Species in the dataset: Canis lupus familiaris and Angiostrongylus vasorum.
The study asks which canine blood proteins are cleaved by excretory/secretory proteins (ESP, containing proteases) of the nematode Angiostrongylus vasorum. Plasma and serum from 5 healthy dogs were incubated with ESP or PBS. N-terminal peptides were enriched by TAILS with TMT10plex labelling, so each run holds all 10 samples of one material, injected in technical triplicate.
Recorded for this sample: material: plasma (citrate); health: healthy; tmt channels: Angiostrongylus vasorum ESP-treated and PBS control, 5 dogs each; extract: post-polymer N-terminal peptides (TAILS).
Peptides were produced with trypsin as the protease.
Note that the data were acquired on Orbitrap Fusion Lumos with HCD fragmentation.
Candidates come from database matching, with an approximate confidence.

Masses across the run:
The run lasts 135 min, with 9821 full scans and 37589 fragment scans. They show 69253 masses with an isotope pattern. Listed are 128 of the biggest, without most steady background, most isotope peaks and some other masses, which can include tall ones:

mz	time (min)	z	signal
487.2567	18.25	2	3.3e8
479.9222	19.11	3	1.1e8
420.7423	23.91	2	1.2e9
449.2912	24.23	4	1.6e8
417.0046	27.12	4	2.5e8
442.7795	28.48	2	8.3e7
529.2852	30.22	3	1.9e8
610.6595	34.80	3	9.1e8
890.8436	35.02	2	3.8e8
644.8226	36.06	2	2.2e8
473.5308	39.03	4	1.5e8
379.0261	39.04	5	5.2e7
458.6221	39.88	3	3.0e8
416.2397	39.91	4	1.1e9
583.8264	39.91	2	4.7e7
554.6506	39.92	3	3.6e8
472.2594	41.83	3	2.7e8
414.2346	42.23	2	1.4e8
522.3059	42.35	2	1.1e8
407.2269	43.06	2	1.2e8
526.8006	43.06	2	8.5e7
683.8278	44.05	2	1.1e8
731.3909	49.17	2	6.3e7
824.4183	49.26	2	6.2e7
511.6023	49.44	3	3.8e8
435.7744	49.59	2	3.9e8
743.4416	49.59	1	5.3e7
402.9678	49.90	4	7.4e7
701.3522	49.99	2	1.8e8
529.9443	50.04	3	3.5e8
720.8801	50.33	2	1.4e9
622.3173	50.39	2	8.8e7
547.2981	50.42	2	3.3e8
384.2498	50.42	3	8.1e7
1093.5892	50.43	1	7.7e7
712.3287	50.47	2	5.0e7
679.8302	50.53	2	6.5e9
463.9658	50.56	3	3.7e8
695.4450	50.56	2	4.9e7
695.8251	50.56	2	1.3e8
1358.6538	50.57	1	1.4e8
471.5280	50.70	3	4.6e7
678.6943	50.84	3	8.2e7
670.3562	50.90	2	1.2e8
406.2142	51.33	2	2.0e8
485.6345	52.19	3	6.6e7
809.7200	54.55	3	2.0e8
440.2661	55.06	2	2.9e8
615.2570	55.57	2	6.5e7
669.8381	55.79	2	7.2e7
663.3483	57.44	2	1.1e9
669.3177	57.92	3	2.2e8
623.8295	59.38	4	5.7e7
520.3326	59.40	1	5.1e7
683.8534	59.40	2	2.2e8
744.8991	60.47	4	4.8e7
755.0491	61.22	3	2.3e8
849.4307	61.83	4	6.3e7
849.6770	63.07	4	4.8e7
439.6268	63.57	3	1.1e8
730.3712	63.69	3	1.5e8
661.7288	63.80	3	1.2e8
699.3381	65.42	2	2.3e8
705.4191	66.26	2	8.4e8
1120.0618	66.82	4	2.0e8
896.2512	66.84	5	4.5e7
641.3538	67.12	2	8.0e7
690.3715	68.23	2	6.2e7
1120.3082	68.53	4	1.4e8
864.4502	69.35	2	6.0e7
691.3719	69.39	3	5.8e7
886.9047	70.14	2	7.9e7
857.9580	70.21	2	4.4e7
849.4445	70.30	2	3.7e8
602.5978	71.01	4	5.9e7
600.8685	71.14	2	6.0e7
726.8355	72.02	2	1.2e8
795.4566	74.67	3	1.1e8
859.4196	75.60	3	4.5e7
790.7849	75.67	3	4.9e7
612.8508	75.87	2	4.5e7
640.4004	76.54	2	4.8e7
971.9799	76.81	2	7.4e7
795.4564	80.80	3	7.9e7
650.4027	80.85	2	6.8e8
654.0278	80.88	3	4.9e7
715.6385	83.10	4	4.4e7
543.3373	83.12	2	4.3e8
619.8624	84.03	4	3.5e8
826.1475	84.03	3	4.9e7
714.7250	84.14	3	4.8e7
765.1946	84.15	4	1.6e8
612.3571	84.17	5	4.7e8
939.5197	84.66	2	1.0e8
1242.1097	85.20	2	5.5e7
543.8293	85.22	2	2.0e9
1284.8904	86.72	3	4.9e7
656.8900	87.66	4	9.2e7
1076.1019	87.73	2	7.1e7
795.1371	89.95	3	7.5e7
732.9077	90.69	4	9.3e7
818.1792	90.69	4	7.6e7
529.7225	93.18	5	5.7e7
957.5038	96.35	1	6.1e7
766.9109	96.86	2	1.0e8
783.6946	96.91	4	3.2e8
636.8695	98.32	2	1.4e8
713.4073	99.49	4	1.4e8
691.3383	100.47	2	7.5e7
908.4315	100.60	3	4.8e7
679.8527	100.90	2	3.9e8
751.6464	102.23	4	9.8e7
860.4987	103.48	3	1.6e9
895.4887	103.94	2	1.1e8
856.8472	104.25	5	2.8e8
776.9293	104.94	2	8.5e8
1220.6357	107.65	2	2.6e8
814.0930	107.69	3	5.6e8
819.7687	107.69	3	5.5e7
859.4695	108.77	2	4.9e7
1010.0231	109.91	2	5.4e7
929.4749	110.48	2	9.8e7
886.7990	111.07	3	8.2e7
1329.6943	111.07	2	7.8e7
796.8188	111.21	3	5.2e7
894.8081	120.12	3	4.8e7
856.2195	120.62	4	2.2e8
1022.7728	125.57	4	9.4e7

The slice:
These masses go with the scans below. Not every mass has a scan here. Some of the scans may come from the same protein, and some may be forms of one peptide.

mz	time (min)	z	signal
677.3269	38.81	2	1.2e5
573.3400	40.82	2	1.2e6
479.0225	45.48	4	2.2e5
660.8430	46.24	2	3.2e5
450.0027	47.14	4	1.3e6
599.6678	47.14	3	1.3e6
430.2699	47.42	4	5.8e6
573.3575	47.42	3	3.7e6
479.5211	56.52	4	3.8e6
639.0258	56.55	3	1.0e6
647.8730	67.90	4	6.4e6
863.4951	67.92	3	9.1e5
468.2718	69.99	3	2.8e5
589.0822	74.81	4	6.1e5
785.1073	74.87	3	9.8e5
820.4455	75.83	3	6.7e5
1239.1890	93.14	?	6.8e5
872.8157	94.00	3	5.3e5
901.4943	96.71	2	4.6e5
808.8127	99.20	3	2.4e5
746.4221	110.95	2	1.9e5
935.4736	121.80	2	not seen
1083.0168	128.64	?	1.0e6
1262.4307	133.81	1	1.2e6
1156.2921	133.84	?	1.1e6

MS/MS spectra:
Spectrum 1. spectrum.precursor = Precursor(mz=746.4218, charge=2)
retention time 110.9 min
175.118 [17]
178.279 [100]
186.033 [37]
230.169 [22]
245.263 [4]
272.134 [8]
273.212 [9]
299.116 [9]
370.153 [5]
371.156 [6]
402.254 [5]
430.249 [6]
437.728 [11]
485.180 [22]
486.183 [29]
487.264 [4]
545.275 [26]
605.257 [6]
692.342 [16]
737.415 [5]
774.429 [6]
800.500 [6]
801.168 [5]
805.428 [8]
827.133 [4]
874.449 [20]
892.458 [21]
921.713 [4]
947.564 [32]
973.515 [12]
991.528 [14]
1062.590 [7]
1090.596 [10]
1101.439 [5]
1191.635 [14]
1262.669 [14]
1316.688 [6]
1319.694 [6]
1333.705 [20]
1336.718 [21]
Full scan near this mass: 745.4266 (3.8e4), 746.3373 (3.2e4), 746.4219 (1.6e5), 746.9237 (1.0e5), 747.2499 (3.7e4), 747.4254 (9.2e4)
Interpretation: (tmt)-AEDFLSVVLNR (0.99)
Fragment ions: 175.12 (y1) | 230.17 (tag ion) | 272.13 (y2-NH3) | 273.21 (a1) | 402.25 (a2) | 430.25 (b2) | 545.28 (b3) | 692.34 (b4) | 737.42 (p-H2O++) | 800.50 (y7) | 805.43 (b5) | 874.45 (b6-H2O) | 892.46 (b6) | 947.56 (y8) | 973.52 (b7-H2O) | 991.53 (b7) | 1062.59 (y9) | 1090.60 (b8) | 1191.64 (y10)

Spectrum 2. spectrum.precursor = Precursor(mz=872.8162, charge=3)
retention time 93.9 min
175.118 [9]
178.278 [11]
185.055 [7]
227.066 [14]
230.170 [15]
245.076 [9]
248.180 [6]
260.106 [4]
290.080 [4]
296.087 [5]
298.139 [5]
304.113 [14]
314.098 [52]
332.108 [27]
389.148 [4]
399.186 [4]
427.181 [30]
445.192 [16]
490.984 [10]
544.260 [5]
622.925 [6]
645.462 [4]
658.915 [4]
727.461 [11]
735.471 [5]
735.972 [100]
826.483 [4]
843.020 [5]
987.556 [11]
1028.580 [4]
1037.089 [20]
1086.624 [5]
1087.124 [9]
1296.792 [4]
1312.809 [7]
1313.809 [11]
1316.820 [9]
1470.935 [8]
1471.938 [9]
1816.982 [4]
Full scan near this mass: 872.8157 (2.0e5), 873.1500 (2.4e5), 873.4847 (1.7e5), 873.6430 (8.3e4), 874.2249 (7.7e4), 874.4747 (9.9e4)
Interpretation: (ac)-SDSLVVC(cam)EVDPELK(tmt)EK(tmt)LR (0.99)
Fragment ions: 175.12 (y1) | 227.07 (b2-H2O) | 230.17 (tag ion) | 245.08 (b2) | 260.11 (int(VC(cam))) | 290.08 (int(C(cam)E)) | 304.11 (a3) | 314.10 (b3-H2O) | 332.11 (b3) | 389.15 (int(VC(cam)E)) | 427.18 (b4-H2O) | 445.19 (b4) | 544.26 (b5) | 622.93 (y6++) | 645.46 (y3) | 727.46 (y8-NH3++) | 735.97 (y8++) | 826.48 (int(PELK(tmt)E)) | 843.02 (y10++) | 987.56 (y12++) | 1028.58 (y13-NH3++) | 1037.09 (y13++) | 1086.62 (y14++) | 1087.12 (y14++ isotope) | 1470.94 (y8) | 1471.94 (y8 isotope)

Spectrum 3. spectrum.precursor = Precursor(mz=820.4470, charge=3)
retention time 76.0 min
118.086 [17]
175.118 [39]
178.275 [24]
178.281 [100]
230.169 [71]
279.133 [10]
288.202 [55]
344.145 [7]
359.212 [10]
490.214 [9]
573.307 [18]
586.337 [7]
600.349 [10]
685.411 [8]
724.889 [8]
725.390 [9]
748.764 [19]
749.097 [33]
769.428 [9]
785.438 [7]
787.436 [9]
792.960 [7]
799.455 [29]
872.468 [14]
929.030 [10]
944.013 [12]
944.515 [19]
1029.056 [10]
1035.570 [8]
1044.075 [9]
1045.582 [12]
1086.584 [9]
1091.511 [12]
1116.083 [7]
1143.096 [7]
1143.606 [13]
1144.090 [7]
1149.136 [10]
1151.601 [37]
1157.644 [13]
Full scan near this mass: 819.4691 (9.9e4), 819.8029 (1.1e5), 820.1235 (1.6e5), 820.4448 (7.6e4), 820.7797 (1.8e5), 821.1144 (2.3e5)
Interpretation: (tmt)-DK(succ)PVLEK(tmt)SQC(cam)LAEVER (0.90)
Fragment ions: 175.12 (y1) | 230.17 (tag ion) | 573.31 (b2) | 724.89 (y10++) | 725.39 (y10++ isotope) | 769.43 (b4) | 872.47 (b10++) | 944.01 (y14++) | 944.52 (y14++ isotope) | 1029.06 (b13++) | 1091.51 (y9) | 1143.10 (b15++) | 1143.61 (b15++ isotope)

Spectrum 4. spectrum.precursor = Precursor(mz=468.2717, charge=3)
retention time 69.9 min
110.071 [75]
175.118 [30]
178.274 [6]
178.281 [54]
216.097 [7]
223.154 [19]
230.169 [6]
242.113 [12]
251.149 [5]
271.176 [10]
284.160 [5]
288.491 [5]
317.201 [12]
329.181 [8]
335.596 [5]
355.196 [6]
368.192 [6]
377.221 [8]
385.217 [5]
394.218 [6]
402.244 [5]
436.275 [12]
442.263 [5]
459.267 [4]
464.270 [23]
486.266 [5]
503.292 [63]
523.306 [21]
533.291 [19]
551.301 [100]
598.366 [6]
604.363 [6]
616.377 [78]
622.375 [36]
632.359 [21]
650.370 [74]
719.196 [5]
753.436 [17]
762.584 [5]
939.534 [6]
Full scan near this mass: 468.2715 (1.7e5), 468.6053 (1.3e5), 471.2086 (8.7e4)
Interpretation: (tmt)-SFSVHITNLR (0.99)
Fragment ions: 110.07 (imm H) | 175.12 (y1) | 216.10 (int(TN)) | 223.15 (int(HI-CO)) | 230.17 (tag ion) | 251.15 (int(HI)) | 271.18 (y2-NH3) | 317.20 (b1) | 329.18 (int(ITN)) | 377.22 (y6++) | 385.22 (y3-NH3) | 394.22 (b5++) | 402.24 (y3) | 436.28 (a2) | 442.26 (int(ITNL)) | 464.27 (b2) | 486.27 (y4-NH3) | 503.29 (y4) | 523.31 (a3) | 533.29 (b3-H2O) | 551.30 (b3) | 598.37 (y5-H2O) | 616.38 (y5) | 622.38 (a4) | 632.36 (b4-H2O) | 650.37 (b4) | 753.44 (y6) | 939.53 (y8)

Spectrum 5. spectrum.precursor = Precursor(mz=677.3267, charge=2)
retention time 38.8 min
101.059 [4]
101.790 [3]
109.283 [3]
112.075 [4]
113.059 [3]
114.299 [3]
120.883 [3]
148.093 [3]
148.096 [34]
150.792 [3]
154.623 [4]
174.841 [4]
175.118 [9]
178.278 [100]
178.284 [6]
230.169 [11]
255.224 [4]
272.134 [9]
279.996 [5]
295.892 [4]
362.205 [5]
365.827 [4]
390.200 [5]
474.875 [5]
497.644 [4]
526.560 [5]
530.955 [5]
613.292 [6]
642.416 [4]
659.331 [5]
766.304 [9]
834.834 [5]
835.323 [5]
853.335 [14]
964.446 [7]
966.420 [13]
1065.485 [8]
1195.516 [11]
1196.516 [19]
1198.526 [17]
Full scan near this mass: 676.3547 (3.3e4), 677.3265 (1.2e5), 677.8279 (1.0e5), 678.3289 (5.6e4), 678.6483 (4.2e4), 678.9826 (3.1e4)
Interpretation: (tmt)-C(cam)C(cam)SESLVNR (0.99)
Fragment ions: 175.12 (y1) | 230.17 (tag ion) | 272.13 (y2-NH3) | 362.21 (a1) | 390.20 (b1) | 766.30 (b4) | 835.32 (b5-H2O) | 853.34 (b5) | 964.45 (y8) | 966.42 (b6) | 1065.49 (b7)

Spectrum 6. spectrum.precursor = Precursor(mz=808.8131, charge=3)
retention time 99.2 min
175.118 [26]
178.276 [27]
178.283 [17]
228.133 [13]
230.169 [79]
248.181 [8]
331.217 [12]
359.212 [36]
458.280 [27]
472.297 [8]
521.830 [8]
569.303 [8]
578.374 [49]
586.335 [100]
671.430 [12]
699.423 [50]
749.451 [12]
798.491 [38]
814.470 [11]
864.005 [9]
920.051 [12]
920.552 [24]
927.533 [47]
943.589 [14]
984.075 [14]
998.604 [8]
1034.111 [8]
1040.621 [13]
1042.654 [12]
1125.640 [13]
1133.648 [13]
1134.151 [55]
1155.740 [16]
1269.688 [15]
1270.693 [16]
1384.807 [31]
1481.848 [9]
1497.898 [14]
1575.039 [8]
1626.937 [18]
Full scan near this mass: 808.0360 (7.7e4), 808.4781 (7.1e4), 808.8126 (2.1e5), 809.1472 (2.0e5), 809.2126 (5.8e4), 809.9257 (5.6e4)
Interpretation: (tmt)-EVQLVELGGDLVK(tmt)PGGSLR (0.75); or something unlisted (0.25)
Fragment ions: 175.12 (y1) | 228.13 (int(VQ)) | 230.17 (tag ion) | 331.22 (a1) | 359.21 (b1) | 458.28 (b2) | 472.30 (y7++) | 521.83 (y8++) | 578.37 (y9++) | 586.34 (b3) | 671.43 (a4) | 699.42 (b4) | 749.45 (y13++) | 798.49 (b5) | 920.05 (b13++) | 920.55 (b13++ isotope) | 927.53 (b6) | 943.59 (y7) | 984.08 (y17++) | 1040.62 (b7) | 1042.65 (y8) | 1155.74 (y9) | 1269.69 (b10) | 1270.69 (b10 isotope) | 1384.81 (y12) | 1481.85 (b12) | 1497.90 (y13) | 1626.94 (y14)

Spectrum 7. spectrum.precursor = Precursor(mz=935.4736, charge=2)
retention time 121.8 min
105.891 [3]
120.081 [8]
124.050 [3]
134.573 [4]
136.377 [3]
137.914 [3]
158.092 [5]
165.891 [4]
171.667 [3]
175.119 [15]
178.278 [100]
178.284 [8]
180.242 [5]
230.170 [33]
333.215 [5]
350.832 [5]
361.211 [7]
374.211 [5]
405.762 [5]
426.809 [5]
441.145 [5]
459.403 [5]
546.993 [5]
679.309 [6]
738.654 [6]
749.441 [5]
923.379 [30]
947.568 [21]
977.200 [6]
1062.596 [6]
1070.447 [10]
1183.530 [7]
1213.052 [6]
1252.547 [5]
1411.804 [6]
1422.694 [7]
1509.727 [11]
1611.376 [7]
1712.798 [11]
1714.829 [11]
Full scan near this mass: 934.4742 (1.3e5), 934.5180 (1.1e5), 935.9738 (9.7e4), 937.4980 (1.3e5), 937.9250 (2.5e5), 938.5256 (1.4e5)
Relative to scan 1, the neutral mass is about 378.10 Da heavier. The peaks in common include that scan's y1, y8 and y9. Moved by the same mass: that scan's b3 to 923.38 (b6 here), b4 to 1070.45 (b7 here), b5 to 1183.53 (b8 here).
Interpretation: (tmt)-MSC(cam)AEDFLSVVLNR (0.99)
Fragment ions: 120.08 (imm F) | 158.09 (y1-NH3) | 175.12 (y1) | 230.17 (tag ion) | 333.22 (a1) | 361.21 (b1) | 679.31 (b4) | 923.38 (b6) | 947.57 (y8) | 1062.60 (y9) | 1070.45 (b7) | 1183.53 (b8) | 1252.55 (b9-H2O) | 1422.69 (y12) | 1509.73 (y13)

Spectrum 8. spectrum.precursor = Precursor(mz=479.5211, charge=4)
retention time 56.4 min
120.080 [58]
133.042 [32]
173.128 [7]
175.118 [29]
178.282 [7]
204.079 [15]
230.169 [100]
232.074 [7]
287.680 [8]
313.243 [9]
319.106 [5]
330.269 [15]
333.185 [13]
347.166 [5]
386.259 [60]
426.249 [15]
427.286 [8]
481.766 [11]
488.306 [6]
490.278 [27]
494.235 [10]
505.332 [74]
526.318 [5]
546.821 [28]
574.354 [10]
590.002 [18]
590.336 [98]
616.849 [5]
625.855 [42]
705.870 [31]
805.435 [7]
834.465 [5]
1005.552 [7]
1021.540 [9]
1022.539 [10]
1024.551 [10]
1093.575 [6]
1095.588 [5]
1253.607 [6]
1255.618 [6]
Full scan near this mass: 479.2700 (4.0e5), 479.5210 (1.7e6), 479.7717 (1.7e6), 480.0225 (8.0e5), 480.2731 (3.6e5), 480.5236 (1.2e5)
Interpretation: FK(tmt)C(cam)ASLQK(tmt)FGDR (0.99)
Fragment ions: 120.08 (imm F) | 133.04 (imm C(cam)) | 175.12 (y1) | 204.08 (int(C(cam)A-CO)) | 230.17 (tag ion) | 232.07 (int(C(cam)A)) | 319.11 (int(C(cam)AS)) | 333.19 (b3++) | 347.17 (y3) | 426.25 (y5++) | 481.77 (y6-NH3++) | 488.31 (b2-NH3) | 490.28 (y6++) | 494.24 (y4) | 505.33 (b2) | 546.82 (y7++) | 590.00 (y11+++) | 590.34 (y8++) | 616.85 (y9-H2O++) | 625.86 (y9++) | 705.87 (y10++) | 834.47 (y5-NH3)

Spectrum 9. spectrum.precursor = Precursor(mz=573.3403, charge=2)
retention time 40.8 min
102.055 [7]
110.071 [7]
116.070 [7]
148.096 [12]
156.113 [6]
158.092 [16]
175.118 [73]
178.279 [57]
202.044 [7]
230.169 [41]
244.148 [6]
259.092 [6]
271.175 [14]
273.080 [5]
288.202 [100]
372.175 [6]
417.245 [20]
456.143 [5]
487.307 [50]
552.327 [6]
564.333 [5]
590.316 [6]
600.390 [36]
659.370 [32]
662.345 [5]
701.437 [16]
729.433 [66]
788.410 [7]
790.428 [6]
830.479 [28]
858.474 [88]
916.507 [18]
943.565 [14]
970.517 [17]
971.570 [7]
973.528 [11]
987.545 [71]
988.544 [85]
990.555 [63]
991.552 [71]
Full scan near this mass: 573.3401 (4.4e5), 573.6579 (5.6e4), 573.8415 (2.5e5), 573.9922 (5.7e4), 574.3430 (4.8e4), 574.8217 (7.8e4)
Interpretation: K(tmt)ELEELR (0.75); or (tmt)-KELEELR (0.10); or something unlisted (0.15)
Positional isomers that this scan does not fully resolve.
Fragment ions for the first candidate: 102.06 (imm E) | 158.09 (y1-NH3) | 175.12 (y1) | 230.17 (tag ion) | 259.09 (int(EE)) | 271.18 (y2-NH3) | 288.20 (y2) | 372.18 (int(ELE)) | 417.25 (y3) | 487.31 (b2) | 564.33 (p-H2O++) | 600.39 (b3) | 659.37 (y5) | 701.44 (a4) | 729.43 (b4) | 788.41 (y6) | 830.48 (a5) | 858.47 (b5)

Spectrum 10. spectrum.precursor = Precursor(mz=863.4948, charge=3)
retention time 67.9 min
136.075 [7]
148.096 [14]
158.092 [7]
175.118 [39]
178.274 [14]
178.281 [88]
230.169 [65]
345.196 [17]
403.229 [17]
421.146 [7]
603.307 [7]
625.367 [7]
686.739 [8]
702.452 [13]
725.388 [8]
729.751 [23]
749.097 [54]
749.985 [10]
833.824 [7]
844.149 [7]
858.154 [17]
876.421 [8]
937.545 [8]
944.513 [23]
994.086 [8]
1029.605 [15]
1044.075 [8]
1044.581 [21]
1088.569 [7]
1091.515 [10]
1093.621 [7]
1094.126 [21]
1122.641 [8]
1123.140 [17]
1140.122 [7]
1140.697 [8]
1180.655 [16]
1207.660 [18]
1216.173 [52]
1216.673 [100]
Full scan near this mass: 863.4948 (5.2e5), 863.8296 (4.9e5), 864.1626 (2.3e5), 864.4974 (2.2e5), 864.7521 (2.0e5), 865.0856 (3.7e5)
Relative to scan 3, the neutral mass is about 129.14 Da heavier. Recurring here: that scan's y1 and y9. Moved by the same mass, divided by the ion's charge: that scan's b2 to 702.45, b13++ to 1093.62.
Interpretation: (tmt)-DK(tmt)PVLEK(tmt)SQC(cam)LAEVER (0.99)
Fragment ions: 158.09 (y1-NH3) | 175.12 (y1) | 230.17 (tag ion) | 345.20 (b1) | 403.23 (y3) | 603.31 (y5) | 702.45 (b2) | 876.42 (y7) | 1091.52 (y9) | 1093.62 (b13++) | 1122.64 (y15++) | 1123.14 (y15++ isotope) | 1140.70 (b6)

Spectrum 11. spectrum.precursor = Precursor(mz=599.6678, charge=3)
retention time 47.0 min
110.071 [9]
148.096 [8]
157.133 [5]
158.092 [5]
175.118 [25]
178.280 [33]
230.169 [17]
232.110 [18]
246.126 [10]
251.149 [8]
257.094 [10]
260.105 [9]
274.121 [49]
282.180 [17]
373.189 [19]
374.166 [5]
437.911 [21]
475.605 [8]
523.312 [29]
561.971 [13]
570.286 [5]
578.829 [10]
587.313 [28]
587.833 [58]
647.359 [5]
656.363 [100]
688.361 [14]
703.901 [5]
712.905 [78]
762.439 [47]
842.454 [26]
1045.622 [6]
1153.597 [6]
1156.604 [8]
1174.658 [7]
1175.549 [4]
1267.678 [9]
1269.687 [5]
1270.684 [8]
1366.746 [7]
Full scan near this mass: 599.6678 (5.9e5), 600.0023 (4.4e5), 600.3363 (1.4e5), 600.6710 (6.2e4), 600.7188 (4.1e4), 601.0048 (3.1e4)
Interpretation: LC(cam)VLHEK(tmt)TPVSER (0.99)
Fragment ions: 110.07 (imm H) | 158.09 (y1-NH3) | 175.12 (y1) | 230.17 (tag ion) | 232.11 (int(C(cam)V-CO)) | 246.13 (a2) | 251.15 (int(LH)) | 260.11 (int(C(cam)V)) | 274.12 (b2) | 373.19 (b3) | 374.17 (y3-NH3) | 475.61 (y10+++) | 523.31 (y7++) | 561.97 (y12+++) | 570.29 (y5-NH3) | 578.83 (y8-H2O++) | 587.31 (y5) | 587.83 (y8++) | 647.36 (y9-H2O++) | 656.36 (y9++) | 688.36 (y6) | 703.90 (b10++) | 712.91 (y10++) | 762.44 (y11++) | 842.45 (y12++) | 1045.62 (y7) | 1174.66 (y8)

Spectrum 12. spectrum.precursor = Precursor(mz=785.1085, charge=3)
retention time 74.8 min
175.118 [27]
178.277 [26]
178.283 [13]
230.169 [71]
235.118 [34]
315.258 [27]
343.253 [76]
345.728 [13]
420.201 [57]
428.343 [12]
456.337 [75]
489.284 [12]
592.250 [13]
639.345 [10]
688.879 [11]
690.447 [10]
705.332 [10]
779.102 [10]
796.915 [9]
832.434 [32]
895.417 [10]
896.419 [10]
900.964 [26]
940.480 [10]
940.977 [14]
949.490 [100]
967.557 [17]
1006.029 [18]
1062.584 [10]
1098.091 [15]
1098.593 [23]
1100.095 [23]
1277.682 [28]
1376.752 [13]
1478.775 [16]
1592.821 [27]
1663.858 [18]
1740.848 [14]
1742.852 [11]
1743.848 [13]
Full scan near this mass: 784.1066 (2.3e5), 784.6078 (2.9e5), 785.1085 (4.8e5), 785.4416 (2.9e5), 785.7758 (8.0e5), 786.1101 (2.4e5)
Interpretation: (tmt)-LLPHASEVSQK(tmt)IGDNMR (0.99)
Fragment ions: 175.12 (y1) | 230.17 (tag ion) | 235.12 (int(PH)) | 315.26 (a1) | 343.25 (b1) | 345.73 (b4++) | 420.20 (y3) | 428.34 (a2) | 456.34 (b2) | 489.28 (b7++) | 592.25 (y5) | 639.35 (y9++) | 688.88 (y10++) | 690.45 (b4) | 705.33 (y6) | 779.10 (p-H2O+++) | 796.92 (y12++) | 832.43 (y13++) | 900.96 (y14++) | 940.48 (y15-H2O++) | 940.98 (y15-NH3++) | 949.49 (y15++) | 967.56 (b14++) | 1006.03 (y16++) | 1062.58 (y7) | 1277.68 (y9) | 1376.75 (y10) | 1592.82 (y12) | 1663.86 (y13)

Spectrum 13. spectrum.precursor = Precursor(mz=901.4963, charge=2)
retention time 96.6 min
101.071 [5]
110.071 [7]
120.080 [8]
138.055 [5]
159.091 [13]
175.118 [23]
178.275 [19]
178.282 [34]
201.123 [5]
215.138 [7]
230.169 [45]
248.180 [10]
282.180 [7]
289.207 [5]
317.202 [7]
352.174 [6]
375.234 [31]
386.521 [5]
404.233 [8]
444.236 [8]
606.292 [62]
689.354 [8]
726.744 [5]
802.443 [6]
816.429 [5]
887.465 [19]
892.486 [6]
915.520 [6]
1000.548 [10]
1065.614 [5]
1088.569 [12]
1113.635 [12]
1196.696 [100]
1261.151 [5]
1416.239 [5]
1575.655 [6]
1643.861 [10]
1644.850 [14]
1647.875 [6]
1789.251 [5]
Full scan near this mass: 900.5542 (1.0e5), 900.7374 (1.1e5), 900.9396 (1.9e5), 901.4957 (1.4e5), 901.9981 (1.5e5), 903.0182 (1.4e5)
Interpretation: (tmt)-SSSDPLALLQADTVR (0.99)
Fragment ions: 101.07 (imm Q) | 175.12 (y1) | 201.12 (int(TV)) | 230.17 (tag ion) | 282.18 (int(PLA)) | 289.21 (a1) | 317.20 (b1) | 375.23 (y3) | 404.23 (b2) | 606.29 (b4) | 689.35 (y6) | 802.44 (y7) | 816.43 (b6) | 887.47 (b7) | 892.49 (p-H2O++) | 915.52 (y8) | 1000.55 (b8) | 1113.64 (b9) | 1196.70 (y11)

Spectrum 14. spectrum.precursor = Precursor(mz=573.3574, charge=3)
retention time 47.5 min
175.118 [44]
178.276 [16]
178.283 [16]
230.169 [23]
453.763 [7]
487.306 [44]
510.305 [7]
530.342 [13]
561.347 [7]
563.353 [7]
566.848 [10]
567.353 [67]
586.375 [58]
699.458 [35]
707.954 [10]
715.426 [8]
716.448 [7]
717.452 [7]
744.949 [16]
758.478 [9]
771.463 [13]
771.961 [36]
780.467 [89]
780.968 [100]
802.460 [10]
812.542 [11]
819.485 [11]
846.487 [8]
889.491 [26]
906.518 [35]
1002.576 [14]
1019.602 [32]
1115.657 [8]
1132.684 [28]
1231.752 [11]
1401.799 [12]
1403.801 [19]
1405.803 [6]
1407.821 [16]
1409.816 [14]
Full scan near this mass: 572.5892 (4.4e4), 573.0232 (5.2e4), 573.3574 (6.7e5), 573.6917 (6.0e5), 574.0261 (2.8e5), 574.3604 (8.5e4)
Interpretation: EK(tmt)VLLSSAK(tmt)ER (0.98)
Fragment ions: 175.12 (y1) | 230.17 (tag ion) | 453.76 (y6++) | 487.31 (b2) | 510.31 (y7++) | 530.34 (y10+++) | 566.85 (y8++) | 567.35 (p-H2O+++) | 586.38 (b3) | 699.46 (b4) | 707.95 (b9++) | 715.43 (y4-NH3) | 802.46 (y5-NH3) | 812.54 (b5) | 819.49 (y5) | 889.49 (y6-NH3) | 906.52 (y6) | 1002.58 (y7-NH3) | 1019.60 (y7) | 1115.66 (y8-NH3) | 1132.68 (y8) | 1231.75 (y9)

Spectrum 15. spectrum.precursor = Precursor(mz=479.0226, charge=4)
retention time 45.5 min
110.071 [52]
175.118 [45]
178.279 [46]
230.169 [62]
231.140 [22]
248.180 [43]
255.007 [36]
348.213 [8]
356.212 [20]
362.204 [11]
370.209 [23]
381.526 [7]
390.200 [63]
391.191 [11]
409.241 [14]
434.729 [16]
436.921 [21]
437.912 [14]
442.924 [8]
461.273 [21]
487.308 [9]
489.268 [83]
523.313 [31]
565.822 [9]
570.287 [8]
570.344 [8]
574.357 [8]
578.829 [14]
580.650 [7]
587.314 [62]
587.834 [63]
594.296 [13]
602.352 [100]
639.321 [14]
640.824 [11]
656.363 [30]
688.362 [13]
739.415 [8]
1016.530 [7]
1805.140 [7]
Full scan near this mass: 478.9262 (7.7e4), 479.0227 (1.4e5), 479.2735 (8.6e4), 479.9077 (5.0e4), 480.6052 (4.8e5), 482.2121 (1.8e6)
Against scan 11, this peptide measures about 116.08 Da heavier. Recurring here: scan 11's y1, y5, y6, y7++, y8++ and y9++. Moved by the same mass: that scan's b2 to 390.20 (b1 here), b3 to 489.27 (b2 here).
Interpretation: (tmt)-C(cam)VLHEK(tmt)TPVSER (0.99)
Fragment ions: 110.07 (imm H) | 175.12 (y1) | 230.17 (tag ion) | 362.20 (a1) | 370.21 (b4++) | 390.20 (b1) | 391.19 (y3) | 409.24 (b6+++) | 434.73 (b5++) | 437.91 (y9+++) | 442.92 (b7+++) | 461.27 (a2) | 487.31 (int(EK(tmt))) | 489.27 (b2) | 523.31 (y7++) | 570.29 (y5-NH3) | 574.36 (a3) | 578.83 (y8-H2O++) | 587.31 (y5) | 587.83 (y8++) | 602.35 (b3) | 656.36 (y9++) | 688.36 (y6) | 739.42 (b4)

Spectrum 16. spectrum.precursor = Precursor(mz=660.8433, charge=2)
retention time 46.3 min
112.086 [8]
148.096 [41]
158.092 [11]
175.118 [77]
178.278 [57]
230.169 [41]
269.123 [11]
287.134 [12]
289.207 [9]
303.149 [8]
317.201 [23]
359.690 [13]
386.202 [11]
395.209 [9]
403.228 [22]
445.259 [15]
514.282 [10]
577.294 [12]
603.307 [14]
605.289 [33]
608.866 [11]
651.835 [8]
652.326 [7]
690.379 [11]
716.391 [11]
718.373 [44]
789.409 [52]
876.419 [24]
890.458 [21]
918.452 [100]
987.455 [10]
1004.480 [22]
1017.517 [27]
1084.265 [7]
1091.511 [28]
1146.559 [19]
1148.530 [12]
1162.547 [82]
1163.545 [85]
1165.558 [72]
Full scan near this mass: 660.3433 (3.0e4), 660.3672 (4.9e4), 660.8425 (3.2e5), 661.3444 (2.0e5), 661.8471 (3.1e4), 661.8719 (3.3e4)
Relative to scan 10, this peptide measures about 1267.79 Da lighter. Shared peaks include that scan's y1, y3, y5 and y7.
Interpretation: (tmt)-SQC(cam)LAEVER (0.99)
Fragment ions: 112.09 (imm R-NH3) | 158.09 (y1-NH3) | 175.12 (y1) | 230.17 (tag ion) | 287.13 (y2-NH3) | 289.21 (a1) | 317.20 (b1) | 386.20 (y3-NH3) | 403.23 (y3) | 445.26 (b2) | 577.29 (a3) | 603.31 (y5) | 605.29 (b3) | 651.84 (p-H2O++) | 652.33 (p-NH3++) | 690.38 (a4) | 716.39 (y6) | 718.37 (b4) | 789.41 (b5) | 876.42 (y7) | 890.46 (a6) | 918.45 (b6) | 987.46 (y8-NH3) | 1004.48 (y8) | 1017.52 (b7) | 1146.56 (b8)

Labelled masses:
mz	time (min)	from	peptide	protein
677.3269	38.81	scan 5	(tmt)-C(cam)C(cam)SESLVNR	ALB
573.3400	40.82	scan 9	K(tmt)ELEELR (site uncertain)	APOA4
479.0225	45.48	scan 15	(tmt)-C(cam)VLHEK(tmt)TPVSER	ALB
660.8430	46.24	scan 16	(tmt)-SQC(cam)LAEVER	ALB
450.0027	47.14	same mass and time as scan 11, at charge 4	LC(cam)VLHEK(tmt)TPVSER	ALB
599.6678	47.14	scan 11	LC(cam)VLHEK(tmt)TPVSER	ALB
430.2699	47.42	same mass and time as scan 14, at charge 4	EK(tmt)VLLSSAK(tmt)ER	ALB
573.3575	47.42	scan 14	EK(tmt)VLLSSAK(tmt)ER	ALB
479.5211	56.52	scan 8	FK(tmt)C(cam)ASLQK(tmt)FGDR	ALB
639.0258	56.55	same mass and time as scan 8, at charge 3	FK(tmt)C(cam)ASLQK(tmt)FGDR	ALB
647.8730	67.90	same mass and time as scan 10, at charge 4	(tmt)-DK(tmt)PVLEK(tmt)SQC(cam)LAEVER	ALB
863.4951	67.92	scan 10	(tmt)-DK(tmt)PVLEK(tmt)SQC(cam)LAEVER	ALB
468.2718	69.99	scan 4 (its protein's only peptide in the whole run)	(tmt)-SFSVHITNLR	PIGR (rests on one peptide)
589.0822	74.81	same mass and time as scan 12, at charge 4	(tmt)-LLPHASEVSQK(tmt)IGDNMR	APOA4
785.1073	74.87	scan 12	(tmt)-LLPHASEVSQK(tmt)IGDNMR	APOA4
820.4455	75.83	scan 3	(tmt)-DK(succ)PVLEK(tmt)SQC(cam)LAEVER	ALB
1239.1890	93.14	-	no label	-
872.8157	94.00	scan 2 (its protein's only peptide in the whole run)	(ac)-SDSLVVC(cam)EVDPELK(tmt)EK(tmt)LR	GMFG (rests on one peptide)
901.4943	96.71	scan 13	(tmt)-SSSDPLALLQADTVR	QSOX1
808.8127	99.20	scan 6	(tmt)-EVQLVELGGDLVK(tmt)PGGSLR (uncertain)	-
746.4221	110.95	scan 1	(tmt)-AEDFLSVVLNR	ALB
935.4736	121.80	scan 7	(tmt)-MSC(cam)AEDFLSVVLNR	ALB
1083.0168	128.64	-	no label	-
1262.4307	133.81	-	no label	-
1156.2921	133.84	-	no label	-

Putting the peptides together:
- Scans 1, 3, 5, 7, 8, 10, 11, 14, 15 and 16: 9 peptides of Albumin (ALB, P49822, Canis lupus). These scans cover residues 211-233, 304-319, 470-496 and 500-508 of its 608 residues.
- Scans 9 and 12: 2 peptides of Apolipoprotein A-IV (APOA4, A0A8P0SHW2, Canis lupus). These scans cover residues 104-110 and 113-129 of its 402 residues.